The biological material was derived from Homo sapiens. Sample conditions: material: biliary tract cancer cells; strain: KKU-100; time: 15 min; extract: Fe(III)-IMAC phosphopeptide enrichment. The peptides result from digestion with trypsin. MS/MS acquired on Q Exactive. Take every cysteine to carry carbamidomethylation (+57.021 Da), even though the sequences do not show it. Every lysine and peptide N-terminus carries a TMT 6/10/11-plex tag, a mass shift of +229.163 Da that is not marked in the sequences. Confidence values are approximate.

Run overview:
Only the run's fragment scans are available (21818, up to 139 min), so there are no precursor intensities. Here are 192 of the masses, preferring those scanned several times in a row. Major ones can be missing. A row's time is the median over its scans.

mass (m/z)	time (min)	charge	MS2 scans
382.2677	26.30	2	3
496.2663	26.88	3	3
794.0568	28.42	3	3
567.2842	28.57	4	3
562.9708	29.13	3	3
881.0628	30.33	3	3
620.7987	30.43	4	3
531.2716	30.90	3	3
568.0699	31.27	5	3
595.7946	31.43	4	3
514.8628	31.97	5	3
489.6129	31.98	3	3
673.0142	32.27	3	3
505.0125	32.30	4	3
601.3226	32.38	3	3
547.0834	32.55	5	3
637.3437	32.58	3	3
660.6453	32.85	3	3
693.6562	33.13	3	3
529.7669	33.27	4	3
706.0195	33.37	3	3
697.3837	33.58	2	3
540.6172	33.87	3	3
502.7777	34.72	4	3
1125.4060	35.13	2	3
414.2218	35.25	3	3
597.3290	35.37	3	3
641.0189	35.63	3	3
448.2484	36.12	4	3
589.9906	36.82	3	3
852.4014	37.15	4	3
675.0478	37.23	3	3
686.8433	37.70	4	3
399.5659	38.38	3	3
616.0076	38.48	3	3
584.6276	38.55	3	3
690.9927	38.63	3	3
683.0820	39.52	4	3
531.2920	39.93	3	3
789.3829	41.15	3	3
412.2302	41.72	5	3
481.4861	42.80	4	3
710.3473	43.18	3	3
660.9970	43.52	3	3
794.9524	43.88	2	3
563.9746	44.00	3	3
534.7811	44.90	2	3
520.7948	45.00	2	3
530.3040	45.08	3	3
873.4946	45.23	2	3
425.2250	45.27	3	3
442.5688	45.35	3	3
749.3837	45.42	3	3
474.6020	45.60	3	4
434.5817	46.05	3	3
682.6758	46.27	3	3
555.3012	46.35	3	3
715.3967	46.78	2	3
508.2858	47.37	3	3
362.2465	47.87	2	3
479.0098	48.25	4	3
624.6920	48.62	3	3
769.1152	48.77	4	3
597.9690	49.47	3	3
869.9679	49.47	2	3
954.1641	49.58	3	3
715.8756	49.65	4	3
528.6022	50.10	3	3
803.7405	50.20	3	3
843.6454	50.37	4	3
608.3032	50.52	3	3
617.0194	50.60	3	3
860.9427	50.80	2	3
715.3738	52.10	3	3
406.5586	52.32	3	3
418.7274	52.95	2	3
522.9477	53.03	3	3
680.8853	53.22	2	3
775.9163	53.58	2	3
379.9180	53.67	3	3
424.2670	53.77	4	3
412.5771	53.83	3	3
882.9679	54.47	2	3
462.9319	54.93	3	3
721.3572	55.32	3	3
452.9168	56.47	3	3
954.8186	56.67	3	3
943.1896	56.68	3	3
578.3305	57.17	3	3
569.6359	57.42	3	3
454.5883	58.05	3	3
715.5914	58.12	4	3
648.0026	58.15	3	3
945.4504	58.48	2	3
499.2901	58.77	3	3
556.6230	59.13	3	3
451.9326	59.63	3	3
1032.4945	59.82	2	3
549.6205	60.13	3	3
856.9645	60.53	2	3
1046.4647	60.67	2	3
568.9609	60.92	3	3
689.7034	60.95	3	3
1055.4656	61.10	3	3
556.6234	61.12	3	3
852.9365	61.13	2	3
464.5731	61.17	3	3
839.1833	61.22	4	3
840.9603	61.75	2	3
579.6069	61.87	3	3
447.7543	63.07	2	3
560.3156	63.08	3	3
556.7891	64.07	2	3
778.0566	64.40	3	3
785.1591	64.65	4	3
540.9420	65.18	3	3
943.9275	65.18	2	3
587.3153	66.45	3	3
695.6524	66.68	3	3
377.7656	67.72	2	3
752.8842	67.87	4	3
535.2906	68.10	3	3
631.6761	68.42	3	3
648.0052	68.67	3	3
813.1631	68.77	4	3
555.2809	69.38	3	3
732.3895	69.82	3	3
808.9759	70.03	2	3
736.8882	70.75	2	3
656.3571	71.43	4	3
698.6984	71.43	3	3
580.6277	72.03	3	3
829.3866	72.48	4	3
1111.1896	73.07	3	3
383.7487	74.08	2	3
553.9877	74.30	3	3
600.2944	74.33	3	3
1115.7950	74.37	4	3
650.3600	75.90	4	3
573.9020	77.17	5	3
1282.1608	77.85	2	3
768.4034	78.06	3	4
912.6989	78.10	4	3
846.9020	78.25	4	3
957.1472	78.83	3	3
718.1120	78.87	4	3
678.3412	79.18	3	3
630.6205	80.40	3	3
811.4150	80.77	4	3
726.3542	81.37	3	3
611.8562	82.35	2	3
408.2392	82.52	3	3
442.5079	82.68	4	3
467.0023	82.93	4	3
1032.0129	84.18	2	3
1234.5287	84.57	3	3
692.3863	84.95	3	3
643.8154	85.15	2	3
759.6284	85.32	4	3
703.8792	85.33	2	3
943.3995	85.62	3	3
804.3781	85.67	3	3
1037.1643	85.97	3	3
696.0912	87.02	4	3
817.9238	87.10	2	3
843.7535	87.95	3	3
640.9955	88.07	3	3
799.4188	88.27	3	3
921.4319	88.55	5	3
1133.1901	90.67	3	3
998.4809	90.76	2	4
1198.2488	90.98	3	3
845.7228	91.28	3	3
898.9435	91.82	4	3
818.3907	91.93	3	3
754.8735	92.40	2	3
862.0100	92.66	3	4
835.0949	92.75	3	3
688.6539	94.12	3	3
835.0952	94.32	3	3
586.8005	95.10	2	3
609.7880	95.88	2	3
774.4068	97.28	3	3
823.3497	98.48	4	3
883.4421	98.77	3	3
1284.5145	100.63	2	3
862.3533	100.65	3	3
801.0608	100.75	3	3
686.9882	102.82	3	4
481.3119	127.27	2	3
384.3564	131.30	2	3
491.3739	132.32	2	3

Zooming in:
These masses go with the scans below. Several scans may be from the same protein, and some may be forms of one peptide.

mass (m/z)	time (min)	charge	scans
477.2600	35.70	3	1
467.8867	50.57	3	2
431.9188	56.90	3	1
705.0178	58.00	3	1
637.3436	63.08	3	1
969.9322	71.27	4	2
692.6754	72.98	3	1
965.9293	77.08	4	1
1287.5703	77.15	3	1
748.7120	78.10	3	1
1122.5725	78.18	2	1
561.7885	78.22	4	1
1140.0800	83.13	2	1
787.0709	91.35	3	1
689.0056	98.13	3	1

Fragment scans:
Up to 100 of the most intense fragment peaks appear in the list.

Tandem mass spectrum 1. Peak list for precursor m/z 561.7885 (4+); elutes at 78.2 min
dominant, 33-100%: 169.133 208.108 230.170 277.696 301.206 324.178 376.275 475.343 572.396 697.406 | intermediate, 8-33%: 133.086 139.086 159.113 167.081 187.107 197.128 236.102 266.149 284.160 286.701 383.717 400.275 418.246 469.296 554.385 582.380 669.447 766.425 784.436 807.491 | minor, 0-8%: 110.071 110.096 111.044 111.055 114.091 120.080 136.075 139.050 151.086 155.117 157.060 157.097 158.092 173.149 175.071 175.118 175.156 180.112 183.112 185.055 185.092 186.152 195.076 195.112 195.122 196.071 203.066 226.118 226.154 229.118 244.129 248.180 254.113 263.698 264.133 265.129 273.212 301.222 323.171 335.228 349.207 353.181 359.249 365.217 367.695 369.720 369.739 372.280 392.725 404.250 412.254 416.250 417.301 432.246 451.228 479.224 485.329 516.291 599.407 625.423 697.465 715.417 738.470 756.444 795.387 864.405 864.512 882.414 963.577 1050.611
Peak identities: 376.275 = y1 +K; 475.343 = y2 +V; 572.396 = y3 +P; 286.701 = y3^2; 669.447 = y4 +P; 335.228 = y4^2; 301.206 = b1 +A; 400.275 = b2 +V; 795.387 = b5 +S(+79.97)LD; 882.414 = b6 +S; 359.249 = y1-NH3; 554.385 = y3-H2O; 738.470 = y5-H3PO4; 369.739 = y5-H3PO4^2; 469.296 = b3-H3PO4; 582.380 = b4-H3PO4; 697.406 = b5-H3PO4; 784.436 = b6-H3PO4; 864.405 = b6-H2O; 273.212 = a1; 372.280 = a2; 157.097 = internal VG; 159.113 = internal VS-CO; 167.081 = internal SP-H2O; 169.133 = internal PV-CO; 175.071 = internal DS-CO; 185.055 = internal DS-H2O; 185.092 = internal SP; 187.107 = internal VS; 195.112 = internal PP; 197.128 = internal PV; 203.066 = internal DS; 226.118 = internal SVG-H2O; 229.118 = internal LD; 244.129 = internal SVG; 266.149 = internal SPV-H2O; 284.160 = internal SPV; 230.170 = whole tag
Plausible peptides: {"AVS(+79.97)LDSPVSVGSS(+79.97)PPVK": "fairly high, 95%"}
From: Nuclear receptor coactivator 3 (NCOA3, Q9Y6Q9)

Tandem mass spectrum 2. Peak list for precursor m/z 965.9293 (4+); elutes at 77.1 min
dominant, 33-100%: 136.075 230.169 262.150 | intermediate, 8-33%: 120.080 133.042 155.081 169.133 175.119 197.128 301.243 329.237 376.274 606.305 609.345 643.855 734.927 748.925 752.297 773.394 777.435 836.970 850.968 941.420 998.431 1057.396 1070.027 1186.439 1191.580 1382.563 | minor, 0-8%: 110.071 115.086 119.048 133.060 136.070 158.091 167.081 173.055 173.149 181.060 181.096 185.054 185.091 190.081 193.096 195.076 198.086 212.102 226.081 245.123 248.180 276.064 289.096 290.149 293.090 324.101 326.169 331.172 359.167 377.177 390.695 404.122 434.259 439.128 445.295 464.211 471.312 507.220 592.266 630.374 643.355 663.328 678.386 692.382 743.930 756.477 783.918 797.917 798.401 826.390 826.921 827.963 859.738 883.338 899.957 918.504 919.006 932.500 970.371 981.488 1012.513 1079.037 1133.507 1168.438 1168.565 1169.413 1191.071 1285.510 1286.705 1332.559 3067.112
Peak identities: 175.119 = y1 +R; 262.150 = y2 +S; 377.177 = y3 +N(+0.98); 464.211 = y4 +S; 592.266 = y5 +Q; 752.297 = y6 +C; 883.338 = y7 +M; 970.371 = y8 +S; 1057.396 = y9 +S; 1186.439 = y10 +E; 1285.510 = y11 +V; 1382.563 = y12 +P; 329.237 = b1 +V; 773.394 = b5; 609.345 = b7^2 +SK; 797.917 = b10^2 +S(+79.97)PL; 899.957 = b12^2 +GF; 981.488 = b13^2 +Y; 158.091 = y1-NH3; 245.123 = y2-NH3; 359.167 = y3-H2O; 1168.438 = y10-H2O; 1169.413 = y10-NH3; 1286.705 = b8-H3PO4; 643.855 = b8-H3PO4^2; 692.382 = b9-H3PO4^2; 748.925 = b10-H3PO4^2; 777.435 = b11-H3PO4^2; 850.968 = b12-H3PO4^2; 932.500 = b13-H3PO4^2; 1012.513 = b14-H3PO4^2; 1070.027 = b15-H3PO4^2; 1191.071 = b17-H3PO4^2; 301.243 = a1; 169.133 = internal PV-CO; 197.128 = internal PV; 212.102 = internal NP; 276.064 = internal CD; 289.096 = internal CQ; 324.101 = internal YC; 326.169 = internal PVE; 404.122 = internal CDQ; 439.128 = internal YCD; 445.295 = internal SK; 120.080 = immonium F; 133.042 = immonium C(cam); 136.075 = immonium Y; 230.169 = whole tag; 1191.580 = b17-H3PO4^2+i
Plausible peptides: {"VSNQDSKS(+79.97)PLGFYCDQNPVESSMCQSN(+0.98)SR": "fairly high, 90%"}
From: Nuclear receptor coactivator 3 (NCOA3, Q9Y6Q9)

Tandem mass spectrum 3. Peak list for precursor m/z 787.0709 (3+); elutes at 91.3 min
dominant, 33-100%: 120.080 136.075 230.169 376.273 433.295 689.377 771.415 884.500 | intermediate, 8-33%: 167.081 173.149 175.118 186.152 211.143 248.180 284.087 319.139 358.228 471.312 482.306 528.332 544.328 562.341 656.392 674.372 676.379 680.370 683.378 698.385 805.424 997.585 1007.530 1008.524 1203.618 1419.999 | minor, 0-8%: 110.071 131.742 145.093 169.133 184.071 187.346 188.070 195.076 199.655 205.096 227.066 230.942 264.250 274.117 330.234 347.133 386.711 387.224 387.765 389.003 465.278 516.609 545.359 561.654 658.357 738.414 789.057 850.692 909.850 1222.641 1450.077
Peak identities: 376.273 = y1 +K; 433.295 = y2 +G; 562.341 = y3 +E; 676.379 = y4 +N; 805.424 = y5 +E; 358.228 = b1 +Q; 471.312 = b2 +L; 528.332 = b3 +G; 656.392 = b4 +Q; 771.415 = b5 +D; 884.500 = b6 +L; 997.585 = b7 +L; 544.328 = y3-H2O; 330.234 = a1; 136.075 = immonium Y; 230.169 = whole tag
Plausible peptides: {"QLGQDLLNS(+79.97)YIENEGK": "low, 55%", "QLGQDLLNSY(+79.97)IENEGK": "low, 40%"}
Too few site-determining ions to place the modification firmly.
From: Heat shock 70 kDa protein 4L (HSPA4L, O95757)

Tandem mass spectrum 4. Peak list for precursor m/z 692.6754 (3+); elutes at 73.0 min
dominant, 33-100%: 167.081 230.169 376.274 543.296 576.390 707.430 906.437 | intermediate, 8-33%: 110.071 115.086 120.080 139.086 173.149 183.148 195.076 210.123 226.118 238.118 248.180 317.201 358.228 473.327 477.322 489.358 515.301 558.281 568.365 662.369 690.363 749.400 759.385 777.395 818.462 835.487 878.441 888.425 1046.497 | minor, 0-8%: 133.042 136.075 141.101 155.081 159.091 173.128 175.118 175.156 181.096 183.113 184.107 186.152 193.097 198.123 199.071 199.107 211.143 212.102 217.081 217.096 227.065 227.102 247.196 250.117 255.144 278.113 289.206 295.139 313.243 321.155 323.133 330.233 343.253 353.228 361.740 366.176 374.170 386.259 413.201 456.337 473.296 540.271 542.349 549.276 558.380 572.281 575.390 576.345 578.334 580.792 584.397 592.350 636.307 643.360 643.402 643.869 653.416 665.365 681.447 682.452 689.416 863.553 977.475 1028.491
Peak identities: 376.274 = y1 +K; 489.358 = y2 +L; 576.390 = y3 +S; 707.430 = y4 +M; 835.487 = y5 +Q; 317.201 = b1 +S; 543.296 = b3 +PE; 690.363 = b4 +F; 777.395 = b5 +S; 906.437 = b6 +E; 977.475 = b7 +A; 558.380 = y3-H2O; 689.416 = y4-H2O; 818.462 = y5-NH3; 759.385 = b5-H2O; 888.425 = b6-H2O; 1046.497 = b8-H3PO4; 289.206 = a1; 386.259 = a2; 515.301 = a3; 662.369 = a4; 749.400 = a5; 878.441 = a6; 198.123 = internal PQ-CO; 199.071 = internal SE-H2O; 199.107 = internal PE-CO; 217.081 = internal SE; 226.118 = internal PQ; 227.102 = internal PE; 374.170 = internal PEF; 120.080 = immonium F; 230.169 = whole tag
Plausible peptides: {"SPEFSEAS(+79.97)PQMSLK": "high, 99%"}
From: Serine/threonine-protein kinase Nek1 (NEK1, Q96PY6)

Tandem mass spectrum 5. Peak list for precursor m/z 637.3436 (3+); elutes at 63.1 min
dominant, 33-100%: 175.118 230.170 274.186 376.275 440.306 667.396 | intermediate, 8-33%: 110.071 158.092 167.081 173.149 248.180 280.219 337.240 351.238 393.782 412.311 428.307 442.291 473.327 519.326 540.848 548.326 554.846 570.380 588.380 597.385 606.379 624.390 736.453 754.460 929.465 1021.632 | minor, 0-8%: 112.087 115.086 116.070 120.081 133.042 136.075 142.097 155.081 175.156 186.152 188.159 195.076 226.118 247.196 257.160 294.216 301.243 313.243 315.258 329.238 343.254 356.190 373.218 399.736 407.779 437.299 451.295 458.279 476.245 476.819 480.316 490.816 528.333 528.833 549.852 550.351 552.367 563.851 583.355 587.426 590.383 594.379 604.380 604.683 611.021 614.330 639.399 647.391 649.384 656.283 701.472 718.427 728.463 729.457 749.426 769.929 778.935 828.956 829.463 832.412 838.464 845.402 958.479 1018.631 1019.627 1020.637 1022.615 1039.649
Peak identities: 175.118 = y1 +R; 274.186 = y2 +V; 476.245 = y4 +SD; 832.412 = y8; 929.465 = y9 +P; 587.426 = b1 +K; 294.216 = b1^2; 701.472 = b2 +N; 351.238 = b2^2; 407.779 = b3^2 +L; 158.092 = y1-NH3; 257.160 = y2-NH3; 442.291 = b4-H3PO4^2; 490.816 = b5-H3PO4^2; 519.326 = b6-H3PO4^2; 554.846 = b7-H3PO4^2; 604.380 = b8-H3PO4^2; 769.929 = b11-H3PO4^2; 604.683 = p-H3PO4^3; 226.118 = internal PGA; 112.087 = immonium R-NH3; 230.170 = whole tag
Plausible peptides: {"KNLS(+79.97)PGAVESDVR": "high, 99%"}
From: Coatomer subunit alpha (COPA, P53621)

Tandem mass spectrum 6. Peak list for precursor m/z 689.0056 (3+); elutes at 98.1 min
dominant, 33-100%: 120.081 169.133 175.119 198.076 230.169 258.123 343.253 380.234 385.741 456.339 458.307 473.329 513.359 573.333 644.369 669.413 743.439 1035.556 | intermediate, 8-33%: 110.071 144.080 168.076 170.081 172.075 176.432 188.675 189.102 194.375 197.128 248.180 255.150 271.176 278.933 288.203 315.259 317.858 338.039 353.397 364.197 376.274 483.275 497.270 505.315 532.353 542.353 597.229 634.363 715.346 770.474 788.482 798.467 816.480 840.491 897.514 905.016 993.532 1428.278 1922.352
Peak identities: 175.119 = y1 +R; 288.203 = y2 +I; 458.307 = y4 +GI; 573.333 = y5 +D; 644.369 = y6 +A; 743.439 = y7 +V; 840.491 = y8 +P; 897.514 = y9 +G; 343.253 = b1 +L; 456.339 = b2 +L; 513.359 = b3 +G; 271.176 = y2-NH3; 669.413 = b5-H3PO4; 816.480 = b6-H3PO4; 315.259 = a1; 169.133 = internal PV-CO; 197.128 = internal PV; 120.081 = immonium F; 230.169 = whole tag
Plausible peptides: {"LLGSS(+79.97)FSS(+79.97)GPVADGIIR": "very low, 25%", "LLGS(+79.97)SFSS(+79.97)GPVADGIIR": "very low, 25%", "LLGS(+79.97)SFS(+79.97)SGPVADGIIR": "very low, 20%", "LLGSS(+79.97)FS(+79.97)SGPVADGIIR": "very low, 20%"}
Too few site-determining ions to place the modification firmly.
From: Protein sprouty homolog 2 (SPRY2, O43597)

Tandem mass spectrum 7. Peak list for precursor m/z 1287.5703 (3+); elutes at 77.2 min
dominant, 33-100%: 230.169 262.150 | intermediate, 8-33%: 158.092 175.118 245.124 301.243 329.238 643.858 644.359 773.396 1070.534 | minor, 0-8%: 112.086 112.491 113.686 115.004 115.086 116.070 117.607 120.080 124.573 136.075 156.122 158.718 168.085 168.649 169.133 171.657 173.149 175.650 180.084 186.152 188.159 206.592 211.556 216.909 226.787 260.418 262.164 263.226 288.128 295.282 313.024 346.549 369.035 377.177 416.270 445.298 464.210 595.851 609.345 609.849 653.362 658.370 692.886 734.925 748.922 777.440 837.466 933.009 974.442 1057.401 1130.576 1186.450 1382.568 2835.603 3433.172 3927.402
Same neutral mass as scan 2, in a different charge state and at about the same time. Shared peaks include scan 2's b7^2, y1, y2, y3, y4, y9, y10 and y12.
Peak identities: 175.118 = y1 +R; 262.150 = y2 +S; 377.177 = y3 +N(+0.98); 464.210 = y4 +S; 1057.401 = y9; 1186.450 = y10 +E; 1382.568 = y12 +PV; 329.238 = b1 +V; 416.270 = b2 +S; 658.370 = b4 +NQ; 773.396 = b5 +D; 609.345 = b7^2 +SK; 158.092 = y1-NH3; 245.124 = y2-NH3; 643.858 = b8-H3PO4^2; 748.922 = b10-H3PO4^2; 777.440 = b11-H3PO4^2; 301.243 = a1; 445.298 = internal SK; 112.086 = immonium R-NH3; 120.080 = immonium F; 136.075 = immonium Y; 230.169 = whole tag; 609.849 = b7^2+i; 644.359 = b8-H3PO4^2+i
Plausible peptides: {"VSNQDSKS(+79.97)PLGFYCDQNPVESSMCQSN(+0.98)SR": "fairly high, 90%"}
From: Nuclear receptor coactivator 3 (NCOA3, Q9Y6Q9)

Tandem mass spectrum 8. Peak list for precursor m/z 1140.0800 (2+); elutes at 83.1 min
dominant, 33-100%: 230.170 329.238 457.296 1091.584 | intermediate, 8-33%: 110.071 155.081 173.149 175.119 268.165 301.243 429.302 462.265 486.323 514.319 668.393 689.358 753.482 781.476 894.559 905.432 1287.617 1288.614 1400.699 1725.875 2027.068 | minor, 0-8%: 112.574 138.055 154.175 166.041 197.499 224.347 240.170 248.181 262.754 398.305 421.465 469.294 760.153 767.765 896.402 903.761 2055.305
Peak identities: 175.119 = y1 +R; 462.265 = y4 +SSI; 329.238 = b1 +V; 457.296 = b2 +Q; 514.319 = b3 +G; 668.393 = b5 +PG; 781.476 = b6 +I; 894.559 = b7 +L; 689.358 = y7-H3PO4; 905.432 = y9-H3PO4; 1287.617 = y13-H3PO4; 1400.699 = y14-H3PO4; 301.243 = a1; 429.302 = a2; 486.323 = a3; 753.482 = a6; 155.081 = internal GP; 268.165 = internal PGI; 230.170 = whole tag; 1288.614 = y13-H3PO4+i
Plausible peptides: {"VQGPGILPGLDSESAS(+79.97)SSIR": "low, 50%", "VQGPGILPGLDSES(+79.97)ASSSIR": "low, 40%"}
Too few site-determining ions to place the modification firmly.
From: Proton-activated chloride channel (PACC1, Q9H813)

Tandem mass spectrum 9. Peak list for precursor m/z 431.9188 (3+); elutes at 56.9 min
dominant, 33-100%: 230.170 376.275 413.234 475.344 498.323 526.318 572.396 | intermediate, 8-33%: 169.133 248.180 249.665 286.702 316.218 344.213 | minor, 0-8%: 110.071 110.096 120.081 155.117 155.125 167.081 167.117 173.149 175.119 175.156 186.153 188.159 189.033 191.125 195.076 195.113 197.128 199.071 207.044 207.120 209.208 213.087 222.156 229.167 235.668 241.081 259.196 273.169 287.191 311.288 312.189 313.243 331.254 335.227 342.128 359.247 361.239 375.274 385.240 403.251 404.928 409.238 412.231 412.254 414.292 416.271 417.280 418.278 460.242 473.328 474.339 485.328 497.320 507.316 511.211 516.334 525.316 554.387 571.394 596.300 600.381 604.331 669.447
Peak identities: 376.275 = y1 +K; 475.344 = y2 +V; 572.396 = y3 +P; 286.702 = y3^2; 669.447 = y4 +P; 335.227 = y4^2; 287.191 = b1 +G; 344.213 = b2 +G; 511.211 = b3 +S(+79.97); 359.247 = y1-NH3; 554.387 = y3-H2O; 413.234 = b3-H3PO4; 526.318 = b4-H3PO4; 259.196 = a1; 316.218 = a2; 167.117 = internal PP-CO; 169.133 = internal PV-CO; 195.113 = internal PP; 197.128 = internal PV; 230.170 = whole tag
Plausible peptides: {"GGS(+79.97)LPPVK isolated at M+1": "high, 99%"}
From: Metastasis-associated protein MTA1 (MTA1, Q13330)

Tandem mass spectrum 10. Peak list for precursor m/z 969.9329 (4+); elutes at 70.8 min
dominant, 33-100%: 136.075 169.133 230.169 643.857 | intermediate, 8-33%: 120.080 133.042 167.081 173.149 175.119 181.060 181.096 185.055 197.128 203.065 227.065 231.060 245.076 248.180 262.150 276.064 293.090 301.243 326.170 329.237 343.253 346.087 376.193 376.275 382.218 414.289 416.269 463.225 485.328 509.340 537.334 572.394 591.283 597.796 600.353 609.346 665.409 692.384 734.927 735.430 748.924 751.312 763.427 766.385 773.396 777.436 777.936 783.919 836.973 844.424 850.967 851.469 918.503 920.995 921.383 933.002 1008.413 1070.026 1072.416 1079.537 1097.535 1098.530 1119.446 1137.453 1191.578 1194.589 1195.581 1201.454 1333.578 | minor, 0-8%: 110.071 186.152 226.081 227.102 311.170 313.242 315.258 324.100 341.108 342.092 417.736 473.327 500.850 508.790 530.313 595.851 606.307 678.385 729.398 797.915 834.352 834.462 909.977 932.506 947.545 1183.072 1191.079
Peak identities: 175.119 = y1 +R; 262.150 = y2 +S; 376.193 = y3 +N; 463.225 = y4 +S; 591.283 = y5 +Q; 751.312 = y6 +C; 1072.416 = y9 +SSM(+15.99); 1201.454 = y10 +E; 329.237 = b1 +V; 416.269 = b2 +S; 530.313 = b3 +N; 773.396 = b5 +QD; 609.346 = b7^2 +SK; 797.915 = b10^2 +S(+79.97)PL; 834.352 = y7-CH4SO; 921.383 = y8-CH4SO; 1008.413 = y9-CH4SO; 1137.453 = y10-CH4SO; 1333.578 = y12-CH4SO; 643.857 = b8-H3PO4^2; 692.384 = b9-H3PO4^2; 748.924 = b10-H3PO4^2; 777.436 = b11-H3PO4^2; 850.967 = b12-H3PO4^2; 932.506 = b13-H3PO4^2; 1070.026 = b15-H3PO4^2; 1191.079 = b17-H3PO4^2; 301.243 = a1; 311.170 = internal NPV; 326.170 = internal PVE; 120.080 = immonium F; 133.042 = immonium C(cam); 136.075 = immonium Y; 230.169 = whole tag; 777.936 = b11-H3PO4^2+i; 851.469 = b12-H3PO4^2+i; 933.002 = b13-H3PO4^2+i; 1191.578 = b17-H3PO4^2+i
Plausible peptides: {"VSNQDSKS(+79.97)PLGFYCDQNPVESSM(+15.99)CQSNSR isolated at M+1": "fairly high, 95%"}
From: Nuclear receptor coactivator 3 (NCOA3, Q9Y6Q9)

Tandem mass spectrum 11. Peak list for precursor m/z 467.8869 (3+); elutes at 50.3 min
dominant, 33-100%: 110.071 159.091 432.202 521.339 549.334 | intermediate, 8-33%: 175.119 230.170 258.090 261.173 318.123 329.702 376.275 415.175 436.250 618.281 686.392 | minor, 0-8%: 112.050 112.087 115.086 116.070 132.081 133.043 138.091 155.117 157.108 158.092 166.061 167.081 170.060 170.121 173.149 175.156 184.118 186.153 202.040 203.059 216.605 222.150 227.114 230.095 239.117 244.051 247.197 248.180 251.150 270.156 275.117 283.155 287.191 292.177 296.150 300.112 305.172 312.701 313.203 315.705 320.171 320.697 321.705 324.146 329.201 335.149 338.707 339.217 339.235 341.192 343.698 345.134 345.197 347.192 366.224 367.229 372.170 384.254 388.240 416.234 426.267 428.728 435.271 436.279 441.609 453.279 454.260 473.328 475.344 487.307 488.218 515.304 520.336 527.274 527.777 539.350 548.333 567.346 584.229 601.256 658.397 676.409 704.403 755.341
Peak identities: 175.119 = y1 +R; 335.149 = y2 +C; 432.202 = y3 +P; 216.605 = y3^2; 618.281 = y4 +W; 755.341 = y5 +H; 367.229 = b1 +H; 184.118 = b1^2; 157.108 = y1-H2O; 158.092 = y1-NH3; 318.123 = y2-NH3; 415.175 = y3-NH3; 601.256 = y4-NH3; 436.250 = b2-H3PO4; 549.334 = b3-H3PO4; 686.392 = b4-H3PO4; 343.698 = b4-H3PO4^2; 339.235 = a1; 230.095 = internal PC-CO; 251.150 = internal IH; 258.090 = internal PC; 296.150 = internal HW-CO; 324.146 = internal HW; 110.071 = immonium H; 112.087 = immonium R-NH3; 133.043 = immonium C(cam); 159.091 = immonium W; 230.170 = whole tag
Plausible peptides: {"HS(+79.97)IHWPCR": "high, 99%"}
From: X-ray repair cross-complementing protein 5 (XRCC5, P13010)

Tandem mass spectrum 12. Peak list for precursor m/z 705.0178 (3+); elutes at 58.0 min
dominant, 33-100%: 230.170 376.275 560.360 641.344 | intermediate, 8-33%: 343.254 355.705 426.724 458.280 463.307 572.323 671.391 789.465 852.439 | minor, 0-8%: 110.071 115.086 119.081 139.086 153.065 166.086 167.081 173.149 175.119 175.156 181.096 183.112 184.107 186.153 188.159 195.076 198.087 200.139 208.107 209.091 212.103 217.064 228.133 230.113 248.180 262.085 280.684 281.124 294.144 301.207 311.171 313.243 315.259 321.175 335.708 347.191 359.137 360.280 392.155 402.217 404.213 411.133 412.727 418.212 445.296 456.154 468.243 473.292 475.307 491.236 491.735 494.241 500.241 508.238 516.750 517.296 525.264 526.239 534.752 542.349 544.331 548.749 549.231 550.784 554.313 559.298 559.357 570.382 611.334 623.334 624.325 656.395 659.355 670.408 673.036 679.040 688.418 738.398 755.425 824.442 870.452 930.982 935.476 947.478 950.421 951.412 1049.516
Peak identities: 376.275 = y1 +K; 463.307 = y2 +S; 560.360 = y3 +P; 280.684 = y3^2; 688.418 = y4 +Q; 789.465 = y5 +T; 343.254 = b1 +L; 458.280 = b2 +D; 572.323 = b3 +N; 950.421 = b6 +S(+79.97)PN; 445.296 = y2-H2O; 542.349 = y3-H2O; 670.408 = y4-H2O; 671.391 = y4-NH3; 335.708 = y4-H2O^2; 554.313 = b3-H2O; 641.344 = b4-H3PO4; 738.398 = b5-H3PO4; 852.439 = b6-H3PO4; 315.259 = a1; 544.331 = a3; 184.107 = internal PN-CO; 200.139 = internal NI-CO; 212.103 = internal PN; 228.133 = internal NI; 230.113 = internal TQ; 262.085 = internal NM(+15.99); 359.137 = internal PNM(+15.99); 230.170 = whole tag
Plausible peptides: {"LDNS(+79.97)PNM(+15.99)NITQPSK": "high, 99%"}
From: Nuclear receptor coactivator 3 (NCOA3, Q9Y6Q9)

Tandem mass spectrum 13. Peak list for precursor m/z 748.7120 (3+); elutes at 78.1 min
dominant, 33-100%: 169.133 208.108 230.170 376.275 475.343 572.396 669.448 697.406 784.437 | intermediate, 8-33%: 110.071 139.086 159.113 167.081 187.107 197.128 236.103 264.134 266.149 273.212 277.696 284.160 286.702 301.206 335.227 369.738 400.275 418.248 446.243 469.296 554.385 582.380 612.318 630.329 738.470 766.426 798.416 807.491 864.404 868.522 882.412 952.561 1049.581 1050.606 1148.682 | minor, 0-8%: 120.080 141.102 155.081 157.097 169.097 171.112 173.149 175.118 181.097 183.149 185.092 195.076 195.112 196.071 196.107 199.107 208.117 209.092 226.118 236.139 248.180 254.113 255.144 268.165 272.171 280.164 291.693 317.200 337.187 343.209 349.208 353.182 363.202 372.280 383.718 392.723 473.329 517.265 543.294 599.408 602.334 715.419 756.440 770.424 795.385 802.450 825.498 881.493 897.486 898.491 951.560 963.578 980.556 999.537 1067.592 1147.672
The same neutral mass as scan 1, at another charge and at about the same time. Recurring here: that scan's b5, b6, y1, y2, y3, y3^2, y4 and y4^2.
Peak identities: 376.275 = y1 +K; 475.343 = y2 +V; 572.396 = y3 +P; 286.702 = y3^2; 669.448 = y4 +P; 335.227 = y4^2; 301.206 = b1 +A; 400.275 = b2 +V; 795.385 = b5 +S(+79.97)LD; 882.412 = b6 +S; 554.385 = y3-H2O; 738.470 = y5-H3PO4; 369.738 = y5-H3PO4^2; 825.498 = y6-H3PO4; 469.296 = b3-H3PO4; 582.380 = b4-H3PO4; 697.406 = b5-H3PO4; 784.437 = b6-H3PO4; 864.404 = b6-H2O; 881.493 = b7-H3PO4; 980.556 = b8-H3PO4; 1067.592 = b9-H3PO4; 273.212 = a1; 372.280 = a2; 157.097 = internal VG; 159.113 = internal VS-CO; 167.081 = internal SP-H2O; 169.097 = internal VS-H2O; 169.133 = internal PV-CO; 185.092 = internal SP; 187.107 = internal VS; 195.112 = internal PP; 197.128 = internal PV; 266.149 = internal SPV-H2O; 284.160 = internal SPV; 230.170 = whole tag
Plausible peptides: {"AVS(+79.97)LDSPVSVGSS(+79.97)PPVK": "fairly high, 90%"}
From: Nuclear receptor coactivator 3 (NCOA3, Q9Y6Q9)

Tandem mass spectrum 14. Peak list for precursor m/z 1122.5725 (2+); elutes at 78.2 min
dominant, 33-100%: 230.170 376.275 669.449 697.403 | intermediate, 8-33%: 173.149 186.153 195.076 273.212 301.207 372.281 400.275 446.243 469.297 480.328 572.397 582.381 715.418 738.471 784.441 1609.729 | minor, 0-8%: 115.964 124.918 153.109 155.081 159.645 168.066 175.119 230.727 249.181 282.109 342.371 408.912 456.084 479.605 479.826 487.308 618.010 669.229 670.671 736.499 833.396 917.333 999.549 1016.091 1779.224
Same neutral mass as scan 1, at another charge and at about the same time. A modification may sit on another residue here, which would move the fragments between the two sites. Recurring here: scan 1's b1, b2, y1, y3 and y4.
Peak identities: 376.275 = y1 +K; 572.397 = y3 +PV; 669.449 = y4 +P; 301.207 = b1 +A; 400.275 = b2 +V; 487.308 = b3 +S; 715.418 = b5 +LD; 738.471 = y5-H3PO4; 469.297 = b3-H2O; 582.381 = b4-H2O; 697.403 = b5-H2O; 784.441 = b6-H3PO4; 273.212 = a1; 372.281 = a2; 230.170 = whole tag
Plausible peptides: {"AVSLDS(+79.97)PVSVGSS(+79.97)PPVK": "fairly high, 85%", "anything else": "very low, 15%"}
From: Nuclear receptor coactivator 3 (NCOA3, Q9Y6Q9)

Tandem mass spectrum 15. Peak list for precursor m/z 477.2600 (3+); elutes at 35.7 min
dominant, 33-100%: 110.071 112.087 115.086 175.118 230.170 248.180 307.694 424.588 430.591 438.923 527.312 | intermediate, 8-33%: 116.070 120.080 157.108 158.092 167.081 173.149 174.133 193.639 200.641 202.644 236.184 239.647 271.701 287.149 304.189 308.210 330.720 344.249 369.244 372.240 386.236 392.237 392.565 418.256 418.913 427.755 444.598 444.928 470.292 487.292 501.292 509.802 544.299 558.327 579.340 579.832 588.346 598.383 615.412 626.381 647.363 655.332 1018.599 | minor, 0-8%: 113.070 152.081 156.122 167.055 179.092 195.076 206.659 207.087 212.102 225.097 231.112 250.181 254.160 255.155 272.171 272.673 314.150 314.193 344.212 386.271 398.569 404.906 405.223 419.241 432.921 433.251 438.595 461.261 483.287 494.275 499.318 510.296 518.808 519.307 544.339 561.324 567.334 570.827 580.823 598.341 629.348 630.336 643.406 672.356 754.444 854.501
Peak identities: 175.118 = y1 +R; 239.647 = y3^2 +FR; 386.271 = b1 +R; 193.639 = b1^2; 544.339 = b3 +TG; 272.673 = b3^2; 643.406 = b4 +V; 386.236 = b5^2 +Q; 157.108 = y1-H2O; 158.092 = y1-NH3; 314.193 = y2-NH3; 461.261 = y3-NH3; 561.324 = y4-H3PO4; 470.292 = b2-NH3; 527.312 = b3-NH3; 626.381 = b4-NH3; 754.444 = b5-NH3; 854.501 = b6-H3PO4; 427.755 = b6-H3PO4^2; 501.292 = b7-H3PO4^2; 579.340 = b8-H3PO4^2; 615.412 = a4; 444.598 = p-H3PO4^3; 112.087 = immonium R-NH3; 120.080 = immonium F; 230.170 = whole tag; 444.928 = p-H3PO4^3+i
Plausible peptides: {"RTGVQT(+79.97)FRR": "high, 99%"}
From: Coatomer subunit alpha (COPA, P53621)

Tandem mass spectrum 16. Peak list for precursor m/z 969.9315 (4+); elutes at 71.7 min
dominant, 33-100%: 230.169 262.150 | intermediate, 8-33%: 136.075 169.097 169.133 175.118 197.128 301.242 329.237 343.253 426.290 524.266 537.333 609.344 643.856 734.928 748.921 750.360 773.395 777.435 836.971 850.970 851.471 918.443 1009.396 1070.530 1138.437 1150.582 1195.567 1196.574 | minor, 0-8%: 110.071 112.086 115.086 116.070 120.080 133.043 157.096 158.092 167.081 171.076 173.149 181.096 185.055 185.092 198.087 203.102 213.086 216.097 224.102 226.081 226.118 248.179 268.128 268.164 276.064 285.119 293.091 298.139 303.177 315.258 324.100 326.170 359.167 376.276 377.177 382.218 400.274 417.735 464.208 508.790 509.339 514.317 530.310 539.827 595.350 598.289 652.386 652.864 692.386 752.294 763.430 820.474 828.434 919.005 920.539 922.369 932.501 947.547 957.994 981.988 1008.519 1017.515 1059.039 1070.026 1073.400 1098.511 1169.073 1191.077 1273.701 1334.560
Peak identities: 175.118 = y1 +R; 262.150 = y2 +S; 329.237 = b1 +V; 530.310 = b3 +SN; 773.395 = b5 +QD; 609.344 = b7^2 +SK; 158.092 = y1-NH3; 359.167 = y3-NH3; 643.856 = b8-H3PO4^2; 692.386 = b9-H3PO4^2; 748.921 = b10-H3PO4^2; 777.435 = b11-H3PO4^2; 850.970 = b12-H3PO4^2; 932.501 = b13-H3PO4^2; 1070.026 = b15-H3PO4^2; 1191.077 = b17-H3PO4^2; 301.242 = a1; 268.164 = internal PLG; 326.170 = internal PVE; 112.086 = immonium R-NH3; 120.080 = immonium F; 133.043 = immonium C(cam); 136.075 = immonium Y; 230.169 = whole tag; 851.471 = b12-H3PO4^2+i; 1070.530 = b15-H3PO4^2+i
Plausible peptides: {"VSNQDSKS(+79.97)PLGFYCDQNPVESSM(+15.99)CQSNSR isolated at M+1": "medium, 80%", "anything else": "very low, 20%"}
From: Nuclear receptor coactivator 3 (NCOA3, Q9Y6Q9), if the peptide is right

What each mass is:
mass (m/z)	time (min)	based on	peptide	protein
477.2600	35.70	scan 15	RTGVQT(+79.97)FRR	COPA
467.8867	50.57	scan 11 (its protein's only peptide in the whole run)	HS(+79.97)IHWPCR	XRCC5 (rests on one peptide)
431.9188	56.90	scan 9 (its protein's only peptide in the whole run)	GGS(+79.97)LPPVK isolated at M+1	MTA1 (rests on one peptide)
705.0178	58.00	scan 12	LDNS(+79.97)PNM(+15.99)NITQPSK	NCOA3
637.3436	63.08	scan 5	KNLS(+79.97)PGAVESDVR	COPA
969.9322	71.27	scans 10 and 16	VSNQDSKS(+79.97)PLGFYCDQNPVESSM(+15.99)CQSNSR isolated at M+1	NCOA3
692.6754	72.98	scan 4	SPEFSEAS(+79.97)PQMSLK	NEK1
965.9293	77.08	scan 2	VSNQDSKS(+79.97)PLGFYCDQNPVESSMCQSN(+0.98)SR	NCOA3
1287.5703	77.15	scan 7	VSNQDSKS(+79.97)PLGFYCDQNPVESSMCQSN(+0.98)SR	NCOA3
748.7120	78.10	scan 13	AVS(+79.97)LDSPVSVGSS(+79.97)PPVK	NCOA3
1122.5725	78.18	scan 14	AVSLDS(+79.97)PVSVGSS(+79.97)PPVK	NCOA3
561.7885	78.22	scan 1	AVS(+79.97)LDSPVSVGSS(+79.97)PPVK	NCOA3
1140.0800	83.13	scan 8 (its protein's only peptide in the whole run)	VQGPGILPGLDSESAS(+79.97)SSIR (site uncertain)	PACC1 (rests on one peptide)
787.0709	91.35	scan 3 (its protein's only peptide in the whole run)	QLGQDLLNS(+79.97)YIENEGK (site uncertain)	HSPA4L (rests on one peptide)
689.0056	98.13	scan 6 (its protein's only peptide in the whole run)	LLGSS(+79.97)FSS(+79.97)GPVADGIIR (site uncertain)	SPRY2 (rests on one peptide)

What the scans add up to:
- Scans 1, 2, 7, 10, 12, 13 and 14: 3 peptides of Nuclear receptor coactivator 3 (NCOA3, Q9Y6Q9). These scans cover residues 548-590 and 855-871 of its 1424 residues. Scan 16 may belong here too.
- Scans 5 and 15: 2 peptides of Coatomer subunit alpha (COPA, P53621). These scans cover residues 170-182 and 281-289 of its 1224 residues.